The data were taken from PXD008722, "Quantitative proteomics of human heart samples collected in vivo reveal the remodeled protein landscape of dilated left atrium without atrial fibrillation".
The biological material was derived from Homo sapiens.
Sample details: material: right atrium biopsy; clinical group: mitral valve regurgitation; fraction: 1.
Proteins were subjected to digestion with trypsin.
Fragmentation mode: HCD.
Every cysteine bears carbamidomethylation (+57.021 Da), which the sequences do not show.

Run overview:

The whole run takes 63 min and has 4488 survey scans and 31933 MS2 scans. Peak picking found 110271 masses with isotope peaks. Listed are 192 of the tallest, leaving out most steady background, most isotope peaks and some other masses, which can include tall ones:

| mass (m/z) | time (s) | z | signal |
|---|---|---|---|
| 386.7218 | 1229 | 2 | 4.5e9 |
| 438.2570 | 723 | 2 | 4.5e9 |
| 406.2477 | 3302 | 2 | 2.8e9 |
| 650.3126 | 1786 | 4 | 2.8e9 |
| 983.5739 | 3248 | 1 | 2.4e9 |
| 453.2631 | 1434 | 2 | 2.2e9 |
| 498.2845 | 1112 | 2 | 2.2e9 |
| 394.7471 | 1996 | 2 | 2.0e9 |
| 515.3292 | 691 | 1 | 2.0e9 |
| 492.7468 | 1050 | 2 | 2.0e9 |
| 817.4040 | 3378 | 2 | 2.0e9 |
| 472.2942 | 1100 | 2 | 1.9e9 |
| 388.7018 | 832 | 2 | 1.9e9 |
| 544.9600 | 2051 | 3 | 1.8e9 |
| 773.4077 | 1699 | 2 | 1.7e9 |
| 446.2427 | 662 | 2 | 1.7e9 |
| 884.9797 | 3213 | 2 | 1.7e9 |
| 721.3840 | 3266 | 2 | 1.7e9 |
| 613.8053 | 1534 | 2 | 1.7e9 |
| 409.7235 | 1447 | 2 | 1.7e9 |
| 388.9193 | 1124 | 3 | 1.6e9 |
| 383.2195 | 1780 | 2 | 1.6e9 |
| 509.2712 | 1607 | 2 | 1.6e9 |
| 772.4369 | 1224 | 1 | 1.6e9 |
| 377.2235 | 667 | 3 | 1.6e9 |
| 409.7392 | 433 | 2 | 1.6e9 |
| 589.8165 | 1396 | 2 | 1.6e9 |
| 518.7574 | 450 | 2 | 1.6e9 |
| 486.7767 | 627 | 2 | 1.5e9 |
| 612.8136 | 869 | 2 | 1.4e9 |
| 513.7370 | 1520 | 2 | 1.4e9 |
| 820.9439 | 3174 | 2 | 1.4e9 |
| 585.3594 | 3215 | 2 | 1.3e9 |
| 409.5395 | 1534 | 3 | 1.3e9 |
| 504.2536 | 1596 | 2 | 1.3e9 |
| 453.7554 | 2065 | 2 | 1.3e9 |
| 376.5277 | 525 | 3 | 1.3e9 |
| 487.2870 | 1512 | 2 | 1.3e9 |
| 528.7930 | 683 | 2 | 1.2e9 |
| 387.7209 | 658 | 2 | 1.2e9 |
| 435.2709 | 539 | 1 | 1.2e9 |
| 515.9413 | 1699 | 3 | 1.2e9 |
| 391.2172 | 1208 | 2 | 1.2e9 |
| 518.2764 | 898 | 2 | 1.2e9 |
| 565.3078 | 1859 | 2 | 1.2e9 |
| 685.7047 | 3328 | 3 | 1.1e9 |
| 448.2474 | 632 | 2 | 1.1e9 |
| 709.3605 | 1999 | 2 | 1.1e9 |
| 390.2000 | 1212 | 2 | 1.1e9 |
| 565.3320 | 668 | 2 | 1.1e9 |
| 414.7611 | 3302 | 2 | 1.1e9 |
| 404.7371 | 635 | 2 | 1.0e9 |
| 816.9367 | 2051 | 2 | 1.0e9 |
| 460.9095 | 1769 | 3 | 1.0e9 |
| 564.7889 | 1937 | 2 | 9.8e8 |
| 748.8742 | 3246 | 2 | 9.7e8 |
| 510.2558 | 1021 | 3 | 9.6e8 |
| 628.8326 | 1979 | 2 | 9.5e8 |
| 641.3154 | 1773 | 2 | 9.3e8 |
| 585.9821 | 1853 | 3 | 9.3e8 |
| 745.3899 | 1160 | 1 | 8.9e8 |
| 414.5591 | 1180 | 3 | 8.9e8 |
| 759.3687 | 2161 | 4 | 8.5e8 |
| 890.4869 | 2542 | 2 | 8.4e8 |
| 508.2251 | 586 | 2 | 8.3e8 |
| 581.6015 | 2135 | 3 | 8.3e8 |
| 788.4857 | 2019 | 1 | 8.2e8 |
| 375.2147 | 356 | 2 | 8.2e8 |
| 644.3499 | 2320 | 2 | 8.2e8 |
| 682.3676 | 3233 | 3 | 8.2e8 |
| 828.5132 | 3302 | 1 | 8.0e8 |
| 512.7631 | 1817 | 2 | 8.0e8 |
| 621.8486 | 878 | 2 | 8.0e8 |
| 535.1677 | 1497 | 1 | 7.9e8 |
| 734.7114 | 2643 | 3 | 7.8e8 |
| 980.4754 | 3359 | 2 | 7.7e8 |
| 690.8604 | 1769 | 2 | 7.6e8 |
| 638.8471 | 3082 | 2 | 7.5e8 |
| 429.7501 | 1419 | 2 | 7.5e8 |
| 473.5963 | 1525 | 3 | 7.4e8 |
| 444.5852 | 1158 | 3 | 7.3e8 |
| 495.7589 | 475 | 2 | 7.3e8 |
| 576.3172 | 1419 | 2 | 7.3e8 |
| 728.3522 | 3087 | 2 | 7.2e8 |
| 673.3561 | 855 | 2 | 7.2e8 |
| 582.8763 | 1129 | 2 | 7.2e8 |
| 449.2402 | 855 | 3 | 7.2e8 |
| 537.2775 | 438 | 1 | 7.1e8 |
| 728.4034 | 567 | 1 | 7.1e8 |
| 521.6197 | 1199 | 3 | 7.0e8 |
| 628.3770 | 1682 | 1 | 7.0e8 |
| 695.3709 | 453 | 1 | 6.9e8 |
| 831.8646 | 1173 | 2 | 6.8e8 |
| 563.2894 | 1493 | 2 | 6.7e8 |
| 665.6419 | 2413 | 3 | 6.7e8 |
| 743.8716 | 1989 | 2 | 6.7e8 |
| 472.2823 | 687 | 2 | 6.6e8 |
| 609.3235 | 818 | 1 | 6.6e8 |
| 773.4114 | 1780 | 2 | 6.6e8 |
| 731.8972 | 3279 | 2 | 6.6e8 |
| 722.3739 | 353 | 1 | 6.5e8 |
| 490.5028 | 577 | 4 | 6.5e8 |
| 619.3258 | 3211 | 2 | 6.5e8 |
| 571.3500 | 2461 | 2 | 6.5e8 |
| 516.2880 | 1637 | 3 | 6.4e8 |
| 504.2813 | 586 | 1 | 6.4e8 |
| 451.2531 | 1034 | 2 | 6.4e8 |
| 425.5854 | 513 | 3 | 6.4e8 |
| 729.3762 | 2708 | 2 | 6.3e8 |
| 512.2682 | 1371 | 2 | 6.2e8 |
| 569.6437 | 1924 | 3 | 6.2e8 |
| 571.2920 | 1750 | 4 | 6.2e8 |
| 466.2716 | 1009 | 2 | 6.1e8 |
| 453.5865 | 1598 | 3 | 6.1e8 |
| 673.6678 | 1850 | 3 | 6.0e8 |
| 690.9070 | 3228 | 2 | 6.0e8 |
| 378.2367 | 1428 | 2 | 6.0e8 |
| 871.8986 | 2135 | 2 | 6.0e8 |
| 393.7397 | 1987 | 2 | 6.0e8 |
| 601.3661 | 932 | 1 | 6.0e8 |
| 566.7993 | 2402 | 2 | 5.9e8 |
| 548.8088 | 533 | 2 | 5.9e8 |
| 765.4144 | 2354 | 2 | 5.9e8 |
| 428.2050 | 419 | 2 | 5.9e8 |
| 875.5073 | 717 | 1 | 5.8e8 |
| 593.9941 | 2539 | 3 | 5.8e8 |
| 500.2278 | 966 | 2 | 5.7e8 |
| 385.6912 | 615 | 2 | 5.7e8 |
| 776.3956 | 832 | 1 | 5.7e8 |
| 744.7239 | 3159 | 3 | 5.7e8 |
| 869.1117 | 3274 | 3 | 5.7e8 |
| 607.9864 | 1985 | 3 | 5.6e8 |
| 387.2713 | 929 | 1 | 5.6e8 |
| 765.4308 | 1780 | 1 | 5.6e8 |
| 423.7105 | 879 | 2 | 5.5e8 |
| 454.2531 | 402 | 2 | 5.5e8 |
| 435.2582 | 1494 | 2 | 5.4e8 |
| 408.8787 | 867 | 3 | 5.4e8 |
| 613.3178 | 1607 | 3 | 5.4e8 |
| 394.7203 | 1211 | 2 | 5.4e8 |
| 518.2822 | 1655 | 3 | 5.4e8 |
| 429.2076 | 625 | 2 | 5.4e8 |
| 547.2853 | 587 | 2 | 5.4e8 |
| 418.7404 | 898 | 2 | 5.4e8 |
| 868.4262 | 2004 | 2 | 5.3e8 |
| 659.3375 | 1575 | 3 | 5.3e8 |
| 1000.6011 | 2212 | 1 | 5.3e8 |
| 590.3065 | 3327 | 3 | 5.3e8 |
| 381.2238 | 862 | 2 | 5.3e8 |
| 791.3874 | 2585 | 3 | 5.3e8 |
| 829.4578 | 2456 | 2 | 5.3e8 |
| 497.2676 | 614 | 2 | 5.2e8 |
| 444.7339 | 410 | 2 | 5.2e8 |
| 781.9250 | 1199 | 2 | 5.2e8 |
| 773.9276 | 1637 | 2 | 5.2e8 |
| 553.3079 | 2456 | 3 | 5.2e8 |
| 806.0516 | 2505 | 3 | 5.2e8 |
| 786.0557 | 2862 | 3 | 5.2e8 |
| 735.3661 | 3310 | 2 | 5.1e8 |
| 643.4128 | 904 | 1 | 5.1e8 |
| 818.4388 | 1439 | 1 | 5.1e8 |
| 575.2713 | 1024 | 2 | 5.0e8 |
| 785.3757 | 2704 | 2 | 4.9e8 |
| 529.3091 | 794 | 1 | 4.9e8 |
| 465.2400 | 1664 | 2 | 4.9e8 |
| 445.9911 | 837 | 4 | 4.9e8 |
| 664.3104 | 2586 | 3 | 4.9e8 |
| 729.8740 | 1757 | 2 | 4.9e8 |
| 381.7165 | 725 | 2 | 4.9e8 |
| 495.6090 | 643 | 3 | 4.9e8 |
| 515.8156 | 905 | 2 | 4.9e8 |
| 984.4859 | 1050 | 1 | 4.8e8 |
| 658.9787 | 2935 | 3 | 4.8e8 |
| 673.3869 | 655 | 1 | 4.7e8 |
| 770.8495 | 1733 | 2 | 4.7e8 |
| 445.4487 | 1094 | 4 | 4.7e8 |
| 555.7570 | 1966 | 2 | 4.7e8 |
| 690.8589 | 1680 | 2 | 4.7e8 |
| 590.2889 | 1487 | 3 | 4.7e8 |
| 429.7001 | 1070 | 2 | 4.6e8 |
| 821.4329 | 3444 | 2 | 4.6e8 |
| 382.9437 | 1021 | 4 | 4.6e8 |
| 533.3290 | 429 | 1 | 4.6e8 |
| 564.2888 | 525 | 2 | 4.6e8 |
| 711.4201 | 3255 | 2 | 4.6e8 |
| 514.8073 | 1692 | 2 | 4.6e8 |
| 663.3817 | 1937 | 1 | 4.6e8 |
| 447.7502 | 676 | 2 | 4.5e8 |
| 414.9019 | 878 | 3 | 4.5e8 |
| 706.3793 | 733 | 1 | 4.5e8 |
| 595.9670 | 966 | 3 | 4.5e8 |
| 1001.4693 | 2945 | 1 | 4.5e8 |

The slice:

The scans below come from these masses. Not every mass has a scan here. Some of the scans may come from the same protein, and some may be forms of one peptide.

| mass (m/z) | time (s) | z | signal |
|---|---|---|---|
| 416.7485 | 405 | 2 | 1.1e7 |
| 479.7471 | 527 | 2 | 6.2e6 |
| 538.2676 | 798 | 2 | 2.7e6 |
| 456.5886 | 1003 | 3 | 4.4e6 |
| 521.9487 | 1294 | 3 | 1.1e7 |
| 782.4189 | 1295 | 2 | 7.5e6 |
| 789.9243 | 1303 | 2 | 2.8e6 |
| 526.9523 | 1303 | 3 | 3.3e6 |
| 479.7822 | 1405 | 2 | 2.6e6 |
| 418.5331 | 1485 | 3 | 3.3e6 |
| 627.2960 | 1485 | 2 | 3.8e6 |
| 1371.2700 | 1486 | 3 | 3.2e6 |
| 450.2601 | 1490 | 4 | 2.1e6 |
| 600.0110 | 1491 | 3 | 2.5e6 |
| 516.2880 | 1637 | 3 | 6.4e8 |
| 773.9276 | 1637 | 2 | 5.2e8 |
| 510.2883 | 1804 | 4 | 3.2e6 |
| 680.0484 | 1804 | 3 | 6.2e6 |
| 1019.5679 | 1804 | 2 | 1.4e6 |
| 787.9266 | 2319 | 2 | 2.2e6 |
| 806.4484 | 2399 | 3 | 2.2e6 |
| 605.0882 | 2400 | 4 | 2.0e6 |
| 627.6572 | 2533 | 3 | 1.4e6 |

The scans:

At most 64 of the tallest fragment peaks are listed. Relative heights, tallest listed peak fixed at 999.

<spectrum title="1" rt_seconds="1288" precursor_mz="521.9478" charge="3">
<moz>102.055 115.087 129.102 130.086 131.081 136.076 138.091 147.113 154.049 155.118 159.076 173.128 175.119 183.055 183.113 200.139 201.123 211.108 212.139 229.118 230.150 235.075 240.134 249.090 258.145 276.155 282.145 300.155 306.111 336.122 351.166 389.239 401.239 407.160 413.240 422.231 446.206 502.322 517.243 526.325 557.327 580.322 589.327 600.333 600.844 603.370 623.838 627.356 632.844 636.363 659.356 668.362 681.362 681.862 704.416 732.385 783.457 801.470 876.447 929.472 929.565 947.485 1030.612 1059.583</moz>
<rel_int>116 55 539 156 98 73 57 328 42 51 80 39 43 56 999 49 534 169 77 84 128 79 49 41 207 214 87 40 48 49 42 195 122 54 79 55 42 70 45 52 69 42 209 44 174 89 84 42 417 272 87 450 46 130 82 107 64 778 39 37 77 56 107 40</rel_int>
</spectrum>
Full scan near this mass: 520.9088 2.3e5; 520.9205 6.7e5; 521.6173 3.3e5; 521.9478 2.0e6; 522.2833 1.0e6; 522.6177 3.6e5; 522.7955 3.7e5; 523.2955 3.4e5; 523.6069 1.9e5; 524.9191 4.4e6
Peptide candidates:
  Q(+0.98)VASM(+15.99)TKPTTIIEK	0.99
From: Fatty acid-binding protein, heart (FABP3, P05413)
Ions assigned: 102.055 a(1), 129.102 y(1)-18, 130.086 y(1)-17, 131.081 AS-28 internal, 147.113 y(1), 159.076 AS internal, 201.123 a(2), 211.108 b(2)-18, 212.139 TK-18 internal, 229.118 b(2), 230.150 TK internal, 235.075 SM(+15.99) internal, 249.090 M(+15.99)T internal, 258.145 y(2)-18, 276.155 y(2), 282.145 b(3)-18, 300.155 b(3), 306.111 ASM(+15.99) internal, 336.122 SM(+15.99)T internal, 389.239 y(3), 401.239 y(7)^2, 407.160 ASM(+15.99)T internal, 413.240 PTTI internal, 422.231 y(11)^3, 502.322 y(4), 526.325 PTTII internal, 557.327 y(10)-64^2, 580.322 y(10)-18^2, 589.327 y(10)^2, 600.844 y(11)-64^2, 603.370 y(5), 623.838 y(11)-18^2, 632.844 y(11)^2, 636.363 y(12)-64^2, 659.356 y(12)-18^2, 668.362 y(12)^2, 704.416 y(6), 783.457 y(7)-18, 801.470 y(7), 929.565 y(8), 1030.612 y(9)

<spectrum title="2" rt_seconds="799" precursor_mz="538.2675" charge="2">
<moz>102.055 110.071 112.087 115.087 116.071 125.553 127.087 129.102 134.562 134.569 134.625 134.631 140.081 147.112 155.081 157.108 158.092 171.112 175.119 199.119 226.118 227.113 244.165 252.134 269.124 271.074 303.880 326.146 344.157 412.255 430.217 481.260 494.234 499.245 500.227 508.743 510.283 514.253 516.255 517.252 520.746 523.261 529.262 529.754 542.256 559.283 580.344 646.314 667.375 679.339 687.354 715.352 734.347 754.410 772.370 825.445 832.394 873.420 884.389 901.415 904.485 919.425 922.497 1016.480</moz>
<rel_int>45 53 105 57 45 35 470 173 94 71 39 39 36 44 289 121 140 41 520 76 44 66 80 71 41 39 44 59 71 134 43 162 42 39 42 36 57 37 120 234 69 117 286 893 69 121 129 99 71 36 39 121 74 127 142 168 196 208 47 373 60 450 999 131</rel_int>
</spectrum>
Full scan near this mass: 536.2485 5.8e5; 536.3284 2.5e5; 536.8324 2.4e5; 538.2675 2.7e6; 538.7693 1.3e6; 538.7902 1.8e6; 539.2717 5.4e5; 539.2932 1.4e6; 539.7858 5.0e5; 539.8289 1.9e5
Peptide candidates:
  RSWSPTGER	0.99
From: Hematopoietic progenitor cell antigen CD34 (CD34, P28906)
Ions assigned: 102.055 imm E, 112.087 imm R-17, 157.108 y(1)-18, 158.092 y(1)-17, 175.119 y(1), 227.113 b(2)-17, 344.157 y(3)-17, 430.217 b(3), 499.245 b(4)-18, 500.227 b(4)-17, 517.252 b(4), 529.262 precursor-18^2, 529.754 precursor-17^2, 542.256 y(5)-17, 559.283 y(5), 646.314 y(6), 687.354 a(6), 715.352 b(6), 772.370 b(7), 832.394 y(7), 873.420 a(8), 884.389 b(8)-17, 901.415 b(8), 919.425 y(8)
Another precursor seems to contribute: GPPASSPAPAPK (2+), giving 147.112 y(1), 155.081 b(2), 244.165 y(2), 252.134 b(3), 412.255 y(4), 580.344 y(6), 667.375 y(7), 754.410 y(8), 825.445 y(9), 922.497 y(10)

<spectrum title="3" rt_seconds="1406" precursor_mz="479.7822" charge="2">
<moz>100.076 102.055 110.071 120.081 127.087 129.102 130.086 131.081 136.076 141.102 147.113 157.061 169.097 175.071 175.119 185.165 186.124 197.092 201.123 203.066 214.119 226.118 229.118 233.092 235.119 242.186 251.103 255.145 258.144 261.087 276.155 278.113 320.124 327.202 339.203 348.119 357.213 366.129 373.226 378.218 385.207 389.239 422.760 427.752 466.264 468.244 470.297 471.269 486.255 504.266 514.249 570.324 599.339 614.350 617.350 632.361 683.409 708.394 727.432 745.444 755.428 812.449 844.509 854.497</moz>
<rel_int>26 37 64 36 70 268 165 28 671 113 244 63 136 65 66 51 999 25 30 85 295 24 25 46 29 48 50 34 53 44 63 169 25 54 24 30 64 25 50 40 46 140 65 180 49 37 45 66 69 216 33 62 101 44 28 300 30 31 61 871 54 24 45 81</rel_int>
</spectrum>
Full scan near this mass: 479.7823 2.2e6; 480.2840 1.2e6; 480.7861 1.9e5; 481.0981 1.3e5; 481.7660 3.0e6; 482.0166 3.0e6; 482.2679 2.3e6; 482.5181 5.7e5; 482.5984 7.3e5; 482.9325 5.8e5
Peptide candidates:
  NVLKDLEK	0.99
From: Utrophin (UTRN, P46939)
Ions assigned: 102.055 imm E, 129.102 y(1)-18, 130.086 y(1)-17, 147.113 y(1), 186.124 a(2), 197.092 b(2)-17, 201.123 DL-28 internal, 214.119 b(2), 229.118 DL internal, 242.186 LK internal, 258.144 y(2)-18, 276.155 y(2), 327.202 b(3), 357.213 LKD internal, 373.226 y(6)^2, 389.239 y(3), 422.760 y(7)^2, 470.297 LKDL internal, 471.269 precursor-17^2, 486.255 y(4)-18, 504.266 y(4), 570.324 b(5), 614.350 y(5)-18, 632.361 y(5), 683.409 b(6), 727.432 y(6)-18, 745.444 y(6), 812.449 b(7), 844.509 y(7)

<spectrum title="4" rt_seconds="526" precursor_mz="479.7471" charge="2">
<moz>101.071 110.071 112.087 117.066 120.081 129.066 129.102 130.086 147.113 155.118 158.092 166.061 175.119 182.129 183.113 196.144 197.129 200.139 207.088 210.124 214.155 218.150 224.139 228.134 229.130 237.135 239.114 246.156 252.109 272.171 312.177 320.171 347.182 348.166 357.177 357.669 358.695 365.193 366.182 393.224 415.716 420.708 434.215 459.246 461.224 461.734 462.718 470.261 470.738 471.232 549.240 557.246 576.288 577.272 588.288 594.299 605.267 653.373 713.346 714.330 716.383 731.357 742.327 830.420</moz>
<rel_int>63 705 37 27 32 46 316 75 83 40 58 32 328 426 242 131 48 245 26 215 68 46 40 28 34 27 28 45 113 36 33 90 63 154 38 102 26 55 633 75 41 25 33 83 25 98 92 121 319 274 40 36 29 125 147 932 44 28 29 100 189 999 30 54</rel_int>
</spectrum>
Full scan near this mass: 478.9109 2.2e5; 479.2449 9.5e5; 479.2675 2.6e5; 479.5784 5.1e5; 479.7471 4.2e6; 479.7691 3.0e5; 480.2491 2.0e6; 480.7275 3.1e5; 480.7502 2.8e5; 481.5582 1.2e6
Peptide candidates:
  QVHNSFAR	0.99
From: Ubiquitin carboxyl-terminal hydrolase isozyme L5 (UCHL5, Q9Y5K5)
Ions assigned: 101.071 a(1), 110.071 imm H, 112.087 imm R-17, 120.081 imm F, 158.092 y(1)-17, 175.119 y(1), 200.139 a(2), 210.124 b(2)-18, 228.134 b(2), 229.130 y(2)-17, 237.135 VH internal, 246.156 y(2), 252.109 HN internal, 347.182 b(3)-18, 348.166 b(3)-17, 357.669 y(6)-17^2, 365.193 b(3), 366.182 y(6)^2, 393.224 y(3), 415.716 y(7)^2, 461.224 b(4)-18, 470.738 precursor-18^2, 471.232 precursor-17^2, 549.240 b(5)-17, 576.288 y(5)-18, 577.272 y(5)-17, 594.299 y(5), 714.330 y(6)-17, 731.357 y(6), 830.420 y(7)

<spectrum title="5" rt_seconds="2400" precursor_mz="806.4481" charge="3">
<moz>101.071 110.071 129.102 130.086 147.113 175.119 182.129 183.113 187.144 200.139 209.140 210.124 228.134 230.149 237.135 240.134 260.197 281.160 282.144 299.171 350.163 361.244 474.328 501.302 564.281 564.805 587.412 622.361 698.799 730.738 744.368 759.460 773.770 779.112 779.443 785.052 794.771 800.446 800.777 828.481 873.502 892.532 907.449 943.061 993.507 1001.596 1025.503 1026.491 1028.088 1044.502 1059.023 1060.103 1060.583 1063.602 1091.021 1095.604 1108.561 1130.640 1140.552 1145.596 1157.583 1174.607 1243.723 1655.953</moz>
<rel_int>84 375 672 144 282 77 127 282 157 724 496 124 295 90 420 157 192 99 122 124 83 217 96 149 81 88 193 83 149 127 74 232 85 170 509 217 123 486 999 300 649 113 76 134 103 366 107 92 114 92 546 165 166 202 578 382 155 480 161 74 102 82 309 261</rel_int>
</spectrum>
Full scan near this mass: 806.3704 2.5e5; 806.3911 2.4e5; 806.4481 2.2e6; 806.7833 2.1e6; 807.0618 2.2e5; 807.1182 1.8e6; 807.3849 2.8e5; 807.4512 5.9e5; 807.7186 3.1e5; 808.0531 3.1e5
Peptide candidates:
  QVASM(+15.99)TKPTTIIEKNGDILTLK	0.99
From: Fatty acid-binding protein, heart (FABP3, P05413)
Ions assigned: 101.071 a(1), 129.102 y(1)-18, 130.086 y(1)-17, 147.113 y(1), 200.139 a(2), 210.124 b(2)-18, 228.134 b(2), 230.149 TK internal, 260.197 y(2), 281.160 b(3)-18, 282.144 b(3)-17, 299.171 b(3), 361.244 y(3), 474.328 y(4), 501.302 y(9)^2, 587.412 y(5), 622.361 y(11)^2, 730.738 y(20)^3, 744.368 b(7)-18, 759.460 y(7), 800.446 precursor-18^3, 800.777 precursor-17^3, 828.481 y(15)^2, 873.502 y(8), 892.532 y(16)^2, 907.449 b(17)-17^2, 943.061 y(17)^2, 1001.596 y(9), 1044.502 b(10)-17, 1063.602 y(20)-64^2, 1095.604 y(20)^2, 1130.640 y(10), 1157.583 b(11)-17, 1174.607 b(11), 1243.723 y(11), 1655.953 y(15)

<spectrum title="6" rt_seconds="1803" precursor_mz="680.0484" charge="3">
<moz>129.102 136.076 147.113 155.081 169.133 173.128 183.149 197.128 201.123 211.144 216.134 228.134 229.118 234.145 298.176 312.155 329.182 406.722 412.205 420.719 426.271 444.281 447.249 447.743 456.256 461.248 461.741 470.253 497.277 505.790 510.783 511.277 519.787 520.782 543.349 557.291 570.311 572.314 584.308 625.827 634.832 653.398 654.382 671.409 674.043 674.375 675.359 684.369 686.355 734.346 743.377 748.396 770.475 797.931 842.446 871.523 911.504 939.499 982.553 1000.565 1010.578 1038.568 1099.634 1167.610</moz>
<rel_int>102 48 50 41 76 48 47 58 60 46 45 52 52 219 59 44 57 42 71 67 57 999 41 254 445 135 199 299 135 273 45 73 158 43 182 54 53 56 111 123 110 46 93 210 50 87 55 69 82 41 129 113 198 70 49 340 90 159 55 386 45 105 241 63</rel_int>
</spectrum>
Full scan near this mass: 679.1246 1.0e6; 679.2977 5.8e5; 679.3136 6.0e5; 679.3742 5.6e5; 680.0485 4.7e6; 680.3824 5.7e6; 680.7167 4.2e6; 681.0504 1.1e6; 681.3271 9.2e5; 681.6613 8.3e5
Peptide candidates:
  ASRKENGPVVETVQVPLSK	0.99
From: Polyribonucleotide nucleotidyltransferase 1, mitochondrial (PNPT1, Q8TCS8)
Ions assigned: 129.102 y(1)-18, 147.113 y(1), 155.081 GP internal, 169.133 PV-28 internal, 173.128 TV-28 internal, 183.149 PL-28 internal, 197.128 PV internal, 201.123 TV internal, 211.144 PL internal, 216.134 y(2)-18, 228.134 VQ internal, 229.118 VE internal, 234.145 y(2), 298.176 PLS internal, 329.182 TVQ internal, 412.205 b(8)-17^2, 420.719 b(8)^2, 426.271 y(4)-18, 444.281 y(4), 461.248 b(9)-18^2, 461.741 b(9)-17^2, 470.253 b(9)^2, 510.783 b(10)-18^2, 511.277 b(10)-17^2, 519.787 b(10)^2, 543.349 y(5), 572.314 b(5), 584.308 b(11)^2, 625.827 b(12)-18^2, 634.832 b(12)^2, 653.398 y(6)-18, 654.382 y(6)-17, 671.409 y(6), 674.043 precursor-18^3, 674.375 precursor-17^3, 675.359 b(13)-18^2, 684.369 b(13)^2, 686.355 b(6), 743.377 b(7), 748.396 b(14)^2, 770.475 y(7), 797.931 b(15)^2, 871.523 y(8), 911.504 a(9), 939.499 b(9), 982.553 y(9)-18, 1000.565 y(9), 1010.578 a(10), 1038.568 b(10), 1099.634 y(10), 1167.610 b(11)

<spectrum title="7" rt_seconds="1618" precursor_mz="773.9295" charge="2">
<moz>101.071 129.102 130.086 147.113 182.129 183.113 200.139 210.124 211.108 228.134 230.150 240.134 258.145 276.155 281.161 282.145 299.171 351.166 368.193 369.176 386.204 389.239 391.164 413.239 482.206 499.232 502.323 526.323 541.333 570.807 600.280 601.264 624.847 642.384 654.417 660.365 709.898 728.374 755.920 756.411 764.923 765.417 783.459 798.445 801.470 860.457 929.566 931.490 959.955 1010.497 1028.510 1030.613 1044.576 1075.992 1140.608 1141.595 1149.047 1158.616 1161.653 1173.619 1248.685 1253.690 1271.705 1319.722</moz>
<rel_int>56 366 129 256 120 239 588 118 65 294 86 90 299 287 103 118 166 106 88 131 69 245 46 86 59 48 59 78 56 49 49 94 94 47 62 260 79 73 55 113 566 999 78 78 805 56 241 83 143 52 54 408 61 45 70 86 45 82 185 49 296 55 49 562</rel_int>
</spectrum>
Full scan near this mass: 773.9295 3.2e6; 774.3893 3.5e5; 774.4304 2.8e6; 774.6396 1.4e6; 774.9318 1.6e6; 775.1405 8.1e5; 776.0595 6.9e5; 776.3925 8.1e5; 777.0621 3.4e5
Relative to scan 1, this peptide measures about 16.98 Da lighter. Recurring here: scan 1's y(1), y(2), y(3), y(4), y(7), y(8) and y(9).
Peptide candidates:
  QVASMTKPTTIIEK	0.99
From: Fatty acid-binding protein, heart (FABP3, P05413)
Ions assigned: 101.071 a(1), 129.102 y(1)-18, 130.086 y(1)-17, 147.113 y(1), 200.139 a(2), 210.124 b(2)-18, 211.108 b(2)-17, 228.134 b(2), 230.150 TK internal, 258.145 y(2)-18, 276.155 y(2), 281.161 b(3)-18, 282.145 b(3)-17, 299.171 b(3), 368.193 b(4)-18, 369.176 b(4)-17, 386.204 b(4), 389.239 y(3), 391.164 ASMT internal, 413.239 PTTI internal, 499.232 b(5)-18, 502.323 y(4), 526.323 PTTII internal, 570.807 b(11)-18^2, 600.280 b(6)-18, 601.264 b(6)-17, 624.847 y(11)^2, 660.365 y(12)^2, 709.898 y(13)^2, 728.374 b(7)-18, 764.923 precursor-18^2, 765.417 precursor-17^2, 783.459 y(7)-18, 801.470 y(7), 929.566 y(8), 1028.510 b(10)-17, 1030.613 y(9), 1140.608 b(11)-18, 1141.595 b(11)-17, 1158.616 b(11), 1161.653 y(10), 1248.685 y(11), 1253.690 b(12)-18, 1271.705 b(12), 1319.722 y(12)

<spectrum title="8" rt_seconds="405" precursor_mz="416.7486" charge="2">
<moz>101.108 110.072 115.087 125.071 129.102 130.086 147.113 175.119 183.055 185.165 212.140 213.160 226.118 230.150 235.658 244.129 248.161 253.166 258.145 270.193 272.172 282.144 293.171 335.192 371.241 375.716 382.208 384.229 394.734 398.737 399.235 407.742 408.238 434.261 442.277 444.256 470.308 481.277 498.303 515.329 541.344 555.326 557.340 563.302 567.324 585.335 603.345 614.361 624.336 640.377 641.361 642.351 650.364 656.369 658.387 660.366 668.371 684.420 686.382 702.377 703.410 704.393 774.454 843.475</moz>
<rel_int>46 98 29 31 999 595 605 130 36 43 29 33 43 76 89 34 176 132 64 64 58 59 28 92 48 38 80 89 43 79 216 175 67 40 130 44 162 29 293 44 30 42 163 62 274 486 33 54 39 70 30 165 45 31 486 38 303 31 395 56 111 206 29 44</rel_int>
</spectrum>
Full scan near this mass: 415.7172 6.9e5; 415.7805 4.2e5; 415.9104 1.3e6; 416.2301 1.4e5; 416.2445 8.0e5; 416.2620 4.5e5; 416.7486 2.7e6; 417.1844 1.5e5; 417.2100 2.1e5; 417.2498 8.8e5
Peptide candidates:
  LREVSTK	0.99
From: Utrophin (UTRN, P46939)
Ions assigned: 101.108 imm K, 129.102 y(1)-18, 130.086 y(1)-17, 147.113 y(1), 230.150 y(2)-18, 248.161 y(2), 253.166 b(2)-17, 270.193 b(2), 293.171 b(5)^2, 335.192 y(3), 371.241 a(3), 382.208 b(3)-17, 399.235 b(3), 407.742 precursor-18^2, 408.238 precursor-17^2, 434.261 y(4), 470.308 a(4), 481.277 b(4)-17, 498.303 b(4), 557.340 a(5), 563.302 y(5), 567.324 b(5)-18, 585.335 b(5), 658.387 a(6), 668.371 b(6)-18, 686.382 b(6), 702.377 y(6)-17

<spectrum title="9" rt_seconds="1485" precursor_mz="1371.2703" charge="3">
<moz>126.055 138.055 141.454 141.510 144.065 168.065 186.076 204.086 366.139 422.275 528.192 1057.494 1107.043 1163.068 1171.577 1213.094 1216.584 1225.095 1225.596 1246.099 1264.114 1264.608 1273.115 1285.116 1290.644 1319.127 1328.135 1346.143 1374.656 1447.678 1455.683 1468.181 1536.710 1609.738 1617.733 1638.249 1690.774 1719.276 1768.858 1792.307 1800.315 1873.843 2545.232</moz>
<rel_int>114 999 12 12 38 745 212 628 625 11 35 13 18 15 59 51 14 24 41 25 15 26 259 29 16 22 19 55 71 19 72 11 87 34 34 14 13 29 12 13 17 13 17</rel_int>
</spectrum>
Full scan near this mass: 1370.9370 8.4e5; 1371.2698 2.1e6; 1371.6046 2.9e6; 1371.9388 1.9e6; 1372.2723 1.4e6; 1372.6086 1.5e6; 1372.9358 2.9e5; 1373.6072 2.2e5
Peptide candidates: no confident match

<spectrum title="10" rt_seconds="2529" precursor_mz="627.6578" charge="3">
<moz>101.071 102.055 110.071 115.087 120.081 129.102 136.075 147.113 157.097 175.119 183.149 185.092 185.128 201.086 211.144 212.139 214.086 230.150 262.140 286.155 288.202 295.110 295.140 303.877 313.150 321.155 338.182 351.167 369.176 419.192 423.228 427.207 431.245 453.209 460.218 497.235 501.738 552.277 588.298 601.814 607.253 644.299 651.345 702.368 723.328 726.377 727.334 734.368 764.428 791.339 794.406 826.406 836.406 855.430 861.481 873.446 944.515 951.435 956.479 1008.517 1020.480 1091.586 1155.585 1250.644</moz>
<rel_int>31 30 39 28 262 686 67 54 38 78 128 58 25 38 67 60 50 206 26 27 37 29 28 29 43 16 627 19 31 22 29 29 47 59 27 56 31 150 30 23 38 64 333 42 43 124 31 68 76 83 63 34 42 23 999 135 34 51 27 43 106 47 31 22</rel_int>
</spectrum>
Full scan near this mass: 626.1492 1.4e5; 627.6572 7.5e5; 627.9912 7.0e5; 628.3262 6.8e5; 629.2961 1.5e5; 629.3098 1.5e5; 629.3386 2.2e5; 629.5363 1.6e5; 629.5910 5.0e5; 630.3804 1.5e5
Peptide candidates:
  TKPSPSQFM(+15.99)PLVVDYR	0.99
From: Polyribonucleotide nucleotidyltransferase 1, mitochondrial (PNPT1, Q8TCS8)
Ions assigned: 101.071 imm Q, 120.081 imm F, 136.075 imm Y, 157.097 PS-28 internal, 175.119 y(1), 183.149 PL-28 internal, 185.092 PS internal, 211.144 PL internal, 212.139 b(2)-18, 230.150 b(2), 295.110 FM(+15.99) internal, 295.140 PSQ-18 internal, 313.150 PSQ internal, 321.155 y(2)-17, 338.182 y(2), 369.176 PSPS internal, 431.245 y(7)^2, 453.209 y(3), 460.218 PSQF internal, 497.235 PSPSQ internal, 501.738 b(9)-18^2, 552.277 y(4), 607.253 PSQFM(+15.99) internal, 644.299 PSPSQF internal, 651.345 y(5), 702.368 y(12)-64^2, 726.377 b(7), 734.368 y(12)^2, 764.428 y(6), 794.406 y(14)-64^2, 826.406 y(14)^2, 855.430 b(8)-18, 861.481 y(7), 873.446 b(8), 944.515 y(8)-64, 956.479 b(9)-64, 1008.517 y(8), 1020.480 b(9), 1091.586 y(9)-64, 1155.585 y(9)

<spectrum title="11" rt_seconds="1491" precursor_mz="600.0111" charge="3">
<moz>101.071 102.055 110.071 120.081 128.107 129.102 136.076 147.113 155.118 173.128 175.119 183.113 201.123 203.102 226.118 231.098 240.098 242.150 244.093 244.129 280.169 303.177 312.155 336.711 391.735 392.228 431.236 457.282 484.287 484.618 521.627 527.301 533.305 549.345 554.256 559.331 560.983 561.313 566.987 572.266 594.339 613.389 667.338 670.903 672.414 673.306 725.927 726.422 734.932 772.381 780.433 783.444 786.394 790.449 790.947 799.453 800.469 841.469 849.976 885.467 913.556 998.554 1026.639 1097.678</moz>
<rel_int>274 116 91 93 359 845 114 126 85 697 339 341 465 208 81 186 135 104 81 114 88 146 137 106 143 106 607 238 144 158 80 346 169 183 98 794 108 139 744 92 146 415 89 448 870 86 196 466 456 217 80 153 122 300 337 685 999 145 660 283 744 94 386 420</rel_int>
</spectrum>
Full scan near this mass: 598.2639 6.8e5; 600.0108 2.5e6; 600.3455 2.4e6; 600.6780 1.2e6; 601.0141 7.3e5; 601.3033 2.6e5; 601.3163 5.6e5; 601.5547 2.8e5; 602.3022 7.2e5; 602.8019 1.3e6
Peptide candidates:
  VTEQDKAILQLKQQR	0.99
From: Charged multivesicular body protein 6 (CHMP6, Q96FZ7)
Ions assigned: 101.071 imm Q, 102.055 imm E, 173.128 a(2), 175.119 y(1), 183.113 b(2)-18, 201.123 b(2), 203.102 TE-28 internal, 231.098 TE internal, 242.150 LQ internal, 244.093 QD internal, 244.129 DK internal, 280.169 y(4)^2, 303.177 y(2), 312.155 b(3)-18, 336.711 y(5)^2, 392.228 y(6)-17^2, 431.236 y(3), 457.282 y(7)^2, 533.305 y(13)^3, 549.345 y(9)^2, 559.331 y(4), 566.987 y(14)^3, 594.339 precursor-17^3, 613.389 y(10)^2, 670.903 y(11)^2, 672.414 y(5), 725.927 y(12)-18^2, 726.422 y(12)-17^2, 734.932 y(12)^2, 772.381 b(7), 783.444 y(6)-17, 790.449 y(13)-18^2, 790.947 y(13)-17^2, 799.453 y(13)^2, 800.469 y(6), 841.469 y(14)-17^2, 849.976 y(14)^2, 885.467 b(8), 913.556 y(7), 998.554 b(9), 1026.639 y(8), 1097.678 y(9)

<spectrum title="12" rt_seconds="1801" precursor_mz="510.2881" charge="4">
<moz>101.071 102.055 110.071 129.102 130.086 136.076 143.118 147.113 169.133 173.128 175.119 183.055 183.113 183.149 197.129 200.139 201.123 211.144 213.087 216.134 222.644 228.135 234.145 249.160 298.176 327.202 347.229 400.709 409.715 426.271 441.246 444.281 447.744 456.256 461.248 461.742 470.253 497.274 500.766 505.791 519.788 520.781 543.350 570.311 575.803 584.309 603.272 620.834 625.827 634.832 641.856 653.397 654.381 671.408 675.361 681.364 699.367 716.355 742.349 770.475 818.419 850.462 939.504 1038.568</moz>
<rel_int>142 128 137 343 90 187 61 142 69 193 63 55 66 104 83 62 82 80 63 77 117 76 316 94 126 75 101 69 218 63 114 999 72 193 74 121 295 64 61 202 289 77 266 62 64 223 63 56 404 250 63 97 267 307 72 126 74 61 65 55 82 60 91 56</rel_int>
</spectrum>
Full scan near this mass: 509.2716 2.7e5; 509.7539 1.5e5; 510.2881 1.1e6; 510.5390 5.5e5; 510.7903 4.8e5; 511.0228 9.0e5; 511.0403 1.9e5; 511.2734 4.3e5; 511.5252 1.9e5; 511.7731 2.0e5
Same neutral mass as scan 6, in a different charge state and at about the same time. Recurring here: that scan's b(11)^2, b(12)^2, y(1), y(2), y(4), y(5), y(6) and y(7).
Peptide candidates:
  ASRKENGPVVETVQVPLSK	0.99
From: Polyribonucleotide nucleotidyltransferase 1, mitochondrial (PNPT1, Q8TCS8)
Ions assigned: 101.071 imm Q, 102.055 imm E, 129.102 y(1)-18, 130.086 y(1)-17, 147.113 y(1), 169.133 PV-28 internal, 173.128 TV-28 internal, 183.113 TV-18 internal, 183.149 PL-28 internal, 197.129 PV internal, 200.139 VQ-28 internal, 201.123 TV internal, 211.144 PL internal, 216.134 y(2)-18, 222.644 y(4)^2, 228.135 VQ internal, 234.145 y(2), 298.176 PLS internal, 327.202 y(6)-18^2, 347.229 y(3), 426.271 y(4)-18, 444.281 y(4), 461.248 b(9)-18^2, 461.742 b(9)-17^2, 470.253 b(9)^2, 519.788 b(10)^2, 543.350 y(5), 584.309 b(11)^2, 625.827 b(12)-18^2, 634.832 b(12)^2, 653.397 y(6)-18, 654.381 y(6)-17, 671.408 y(6), 675.361 b(13)-18^2, 770.475 y(7), 939.504 b(9), 1038.568 b(10)

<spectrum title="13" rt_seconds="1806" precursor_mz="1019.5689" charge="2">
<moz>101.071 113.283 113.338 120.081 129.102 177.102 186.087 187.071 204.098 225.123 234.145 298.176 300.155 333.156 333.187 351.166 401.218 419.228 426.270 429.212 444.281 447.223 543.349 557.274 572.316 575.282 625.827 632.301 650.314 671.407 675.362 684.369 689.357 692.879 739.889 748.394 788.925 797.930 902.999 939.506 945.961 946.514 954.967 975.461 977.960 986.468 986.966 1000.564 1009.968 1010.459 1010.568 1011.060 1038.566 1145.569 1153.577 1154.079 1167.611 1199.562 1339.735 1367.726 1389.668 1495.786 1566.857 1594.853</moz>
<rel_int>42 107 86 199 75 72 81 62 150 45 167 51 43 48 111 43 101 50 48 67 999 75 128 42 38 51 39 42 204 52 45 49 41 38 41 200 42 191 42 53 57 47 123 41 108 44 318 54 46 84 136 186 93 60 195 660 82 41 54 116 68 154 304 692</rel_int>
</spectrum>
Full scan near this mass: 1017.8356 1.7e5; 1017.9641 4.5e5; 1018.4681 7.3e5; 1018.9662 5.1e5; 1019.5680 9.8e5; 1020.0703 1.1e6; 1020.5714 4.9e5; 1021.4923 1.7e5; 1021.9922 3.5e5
The same neutral mass as scan 12, in a different charge state and at about the same time. Shared peaks include that scan's b(9), b(10), y(2), y(4), y(5) and y(6).
Peptide candidates:
  ASRKENGPVVETVQVPLSK	0.99
From: Polyribonucleotide nucleotidyltransferase 1, mitochondrial (PNPT1, Q8TCS8)
Ions assigned: 101.071 imm Q, 129.102 y(1)-18, 234.145 y(2), 298.176 PLS internal, 426.270 y(4)-18, 444.281 y(4), 543.349 y(5), 572.316 b(5), 625.827 b(12)-18^2, 671.407 y(6), 675.362 b(13)-18^2, 684.369 b(13)^2, 739.889 b(14)-17^2, 748.394 b(14)^2, 788.925 b(15)-18^2, 797.930 b(15)^2, 902.999 b(17)^2, 939.506 b(9), 946.514 b(18)^2, 1000.564 y(9), 1010.568 precursor-18^2, 1011.060 precursor-17^2, 1038.566 b(10), 1167.611 b(11), 1339.735 a(13), 1367.726 b(13), 1495.786 b(14), 1566.857 a(15), 1594.853 b(15)

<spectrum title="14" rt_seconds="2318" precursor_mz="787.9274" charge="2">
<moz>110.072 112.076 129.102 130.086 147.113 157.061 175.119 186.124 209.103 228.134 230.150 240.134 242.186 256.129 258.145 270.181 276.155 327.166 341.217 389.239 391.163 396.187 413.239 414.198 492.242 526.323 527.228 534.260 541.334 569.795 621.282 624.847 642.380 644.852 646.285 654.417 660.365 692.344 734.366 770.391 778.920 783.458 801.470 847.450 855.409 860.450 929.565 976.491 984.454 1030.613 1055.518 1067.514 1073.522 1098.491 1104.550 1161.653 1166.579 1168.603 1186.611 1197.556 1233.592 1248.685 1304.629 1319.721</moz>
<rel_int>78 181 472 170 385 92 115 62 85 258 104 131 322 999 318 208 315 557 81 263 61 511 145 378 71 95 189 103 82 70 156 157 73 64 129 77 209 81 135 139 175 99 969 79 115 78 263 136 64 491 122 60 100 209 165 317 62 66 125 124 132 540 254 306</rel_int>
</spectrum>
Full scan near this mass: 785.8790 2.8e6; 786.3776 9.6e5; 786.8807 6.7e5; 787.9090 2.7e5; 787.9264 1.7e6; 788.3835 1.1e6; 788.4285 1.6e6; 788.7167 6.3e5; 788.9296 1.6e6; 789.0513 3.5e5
Relative to scan 7, this peptide measures about 28.00 Da heavier. Recurring here: that scan's y(7), y(8), y(9), y(10), y(11), y(11)^2, y(12) and y(12)^2. Moved by the same mass: scan 7's b(2) to 256.129, b(3) to 327.166, b(4) to 414.198, b(11) to 1186.611.
Peptide candidates:
  (+27.99)-QVASMTKPTTIIEK	0.90
From: Fatty acid-binding protein, heart (FABP3, P05413)
Ions assigned: 129.102 y(1)-18, 130.086 y(1)-17, 147.113 y(1), 157.061 b(1), 228.134 a(2), 230.150 TK internal, 256.129 b(2), 258.145 y(2)-18, 276.155 y(2), 327.166 b(3), 389.239 y(3), 391.163 ASMT internal, 396.187 b(4)-18, 413.239 PTTI internal, 414.198 b(4), 526.323 PTTII internal, 527.228 b(5)-18, 624.847 y(11)^2, 646.285 b(6), 660.365 y(12)^2, 778.920 precursor-18^2, 783.458 y(7)-18, 801.470 y(7), 929.565 y(8), 1030.613 y(9), 1055.518 b(10)-18, 1073.522 b(10), 1161.653 y(10), 1168.603 b(11)-18, 1186.611 b(11), 1248.685 y(11), 1319.721 y(12)

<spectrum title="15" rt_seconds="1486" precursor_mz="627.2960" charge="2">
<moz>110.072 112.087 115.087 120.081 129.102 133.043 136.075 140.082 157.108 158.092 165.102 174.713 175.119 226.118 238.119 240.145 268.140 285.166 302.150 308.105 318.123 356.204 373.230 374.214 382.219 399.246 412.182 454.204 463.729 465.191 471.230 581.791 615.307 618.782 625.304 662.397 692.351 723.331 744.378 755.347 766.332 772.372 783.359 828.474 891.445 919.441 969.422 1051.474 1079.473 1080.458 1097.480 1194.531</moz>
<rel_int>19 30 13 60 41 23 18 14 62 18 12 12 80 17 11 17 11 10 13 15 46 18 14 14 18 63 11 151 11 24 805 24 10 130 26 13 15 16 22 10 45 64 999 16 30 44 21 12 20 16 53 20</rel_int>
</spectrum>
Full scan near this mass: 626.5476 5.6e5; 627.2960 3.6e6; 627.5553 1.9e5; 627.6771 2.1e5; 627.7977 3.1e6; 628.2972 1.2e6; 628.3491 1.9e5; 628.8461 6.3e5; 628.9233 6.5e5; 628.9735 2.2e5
Peptide candidates:
  RQADPGFFCR	0.99
From: Phosphomevalonate kinase (PMVK, Q15126)
Ions assigned: 112.087 imm R-17, 120.081 imm F, 133.043 imm C(cam), 157.108 y(1)-18, 158.092 y(1)-17, 175.119 y(1), 268.140 b(2)-17, 285.166 b(2), 302.150 PGF internal, 308.105 FC internal, 318.123 y(2)-17, 356.204 b(3), 412.182 QADP internal, 454.204 b(4)-17, 465.191 y(3)-17, 471.230 b(4), 618.782 precursor-17^2, 625.304 b(6), 744.378 a(7), 755.347 b(7)-17, 766.332 y(6)-17, 772.372 b(7), 783.359 y(6), 891.445 a(8), 919.441 b(8), 969.422 y(8), 1051.474 a(9), 1079.473 b(9), 1080.458 y(9)-17, 1097.480 y(9)

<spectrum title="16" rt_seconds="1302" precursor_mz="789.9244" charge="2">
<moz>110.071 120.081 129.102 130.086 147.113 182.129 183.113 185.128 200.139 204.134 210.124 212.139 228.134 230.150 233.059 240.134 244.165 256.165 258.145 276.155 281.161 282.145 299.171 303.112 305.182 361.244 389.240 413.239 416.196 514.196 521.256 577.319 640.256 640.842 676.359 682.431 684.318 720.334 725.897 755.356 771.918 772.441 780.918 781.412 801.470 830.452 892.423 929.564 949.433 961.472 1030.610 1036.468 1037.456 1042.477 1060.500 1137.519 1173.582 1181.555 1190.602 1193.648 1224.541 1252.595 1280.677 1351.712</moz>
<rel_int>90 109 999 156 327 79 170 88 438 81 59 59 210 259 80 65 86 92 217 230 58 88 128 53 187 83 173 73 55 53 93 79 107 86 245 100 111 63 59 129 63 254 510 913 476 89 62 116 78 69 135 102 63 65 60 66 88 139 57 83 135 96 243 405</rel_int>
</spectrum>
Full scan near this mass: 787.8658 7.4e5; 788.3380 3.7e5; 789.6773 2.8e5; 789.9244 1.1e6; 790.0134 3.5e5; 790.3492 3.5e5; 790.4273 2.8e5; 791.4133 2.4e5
Against scan 7, this peptide measures about 31.99 Da heavier. Recurring here: scan 7's b(2), b(3), y(1), y(2), y(3), y(7), y(8) and y(9). Moved by the same mass, divided by the ion's charge: that scan's b(11) to 1190.602, y(10) to 1193.648, y(11) to 1280.677, y(11)^2 to 640.842, y(12) to 1351.712.
Peptide candidates:
  QVASM(+31.99)TKPTTIIEK	0.90
From: Fatty acid-binding protein, heart (FABP3, P05413)
Ions assigned: 129.102 y(1)-18, 130.086 y(1)-17, 147.113 y(1), 200.139 a(2), 210.124 b(2)-18, 212.139 TK-18 internal, 228.134 b(2), 230.150 TK internal, 258.145 y(2)-18, 276.155 y(2), 281.161 b(3)-18, 282.145 b(3)-17, 299.171 b(3), 389.240 y(3), 413.239 PTTI internal, 640.842 y(11)^2, 676.359 y(12)^2, 725.897 y(13)^2, 780.918 precursor-18^2, 781.412 precursor-17^2, 801.470 y(7), 929.564 y(8), 1030.610 y(9), 1060.500 b(10)-17, 1173.582 b(11)-17, 1190.602 b(11), 1193.648 y(10), 1280.677 y(11), 1351.712 y(12)

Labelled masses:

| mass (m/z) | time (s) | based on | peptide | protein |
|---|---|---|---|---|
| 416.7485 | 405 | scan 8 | LREVSTK | UTRN |
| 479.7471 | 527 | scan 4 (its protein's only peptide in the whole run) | QVHNSFAR | UCHL5 (rests on one peptide) |
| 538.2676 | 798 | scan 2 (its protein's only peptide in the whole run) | RSWSPTGER | CD34 (rests on one peptide) |
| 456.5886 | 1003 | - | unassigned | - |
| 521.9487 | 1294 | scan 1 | Q(+0.98)VASM(+15.99)TKPTTIIEK | FABP3 |
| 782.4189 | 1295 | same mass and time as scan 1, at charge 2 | Q(+0.98)VASM(+15.99)TKPTTIIEK | FABP3 |
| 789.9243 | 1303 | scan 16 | QVASM(+31.99)TKPTTIIEK | FABP3 |
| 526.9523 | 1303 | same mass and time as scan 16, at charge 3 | QVASM(+31.99)TKPTTIIEK | FABP3 |
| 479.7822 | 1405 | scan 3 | NVLKDLEK | UTRN |
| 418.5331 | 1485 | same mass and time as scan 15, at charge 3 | RQADPGFFCR | PMVK |
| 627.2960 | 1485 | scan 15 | RQADPGFFCR | PMVK |
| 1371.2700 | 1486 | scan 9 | unassigned | - |
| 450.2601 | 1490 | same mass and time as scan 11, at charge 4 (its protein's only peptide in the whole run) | VTEQDKAILQLKQQR | CHMP6 (rests on one peptide) |
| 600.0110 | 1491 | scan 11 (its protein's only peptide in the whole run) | VTEQDKAILQLKQQR | CHMP6 (rests on one peptide) |
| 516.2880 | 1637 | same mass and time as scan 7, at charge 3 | QVASMTKPTTIIEK | FABP3 |
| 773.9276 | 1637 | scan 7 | QVASMTKPTTIIEK | FABP3 |
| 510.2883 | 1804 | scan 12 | ASRKENGPVVETVQVPLSK | PNPT1 |
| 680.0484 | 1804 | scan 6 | ASRKENGPVVETVQVPLSK | PNPT1 |
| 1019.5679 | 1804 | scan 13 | ASRKENGPVVETVQVPLSK | PNPT1 |
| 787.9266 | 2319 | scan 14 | (+27.99)-QVASMTKPTTIIEK | FABP3 |
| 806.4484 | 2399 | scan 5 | QVASM(+15.99)TKPTTIIEKNGDILTLK | FABP3 |
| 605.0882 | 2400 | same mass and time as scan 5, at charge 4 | QVASM(+15.99)TKPTTIIEKNGDILTLK | FABP3 |
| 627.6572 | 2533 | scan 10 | TKPSPSQFM(+15.99)PLVVDYR | PNPT1 |

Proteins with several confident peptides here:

- Scans 1, 5, 7, 14 and 16: 2 peptides of Fatty acid-binding protein, heart (FABP3, P05413). These scans cover residues 32-53 of its 133 residues.
- Scans 3 and 8: 2 peptides of Utrophin (UTRN, P46939). These scans cover residues 1424-1430 and 1589-1596 of its 3433 residues.
- Scans 6, 10, 12 and 13: 2 peptides of Polyribonucleotide nucleotidyltransferase 1, mitochondrial (PNPT1, Q8TCS8). These scans cover residues 88-103 and 598-616 of its 783 residues.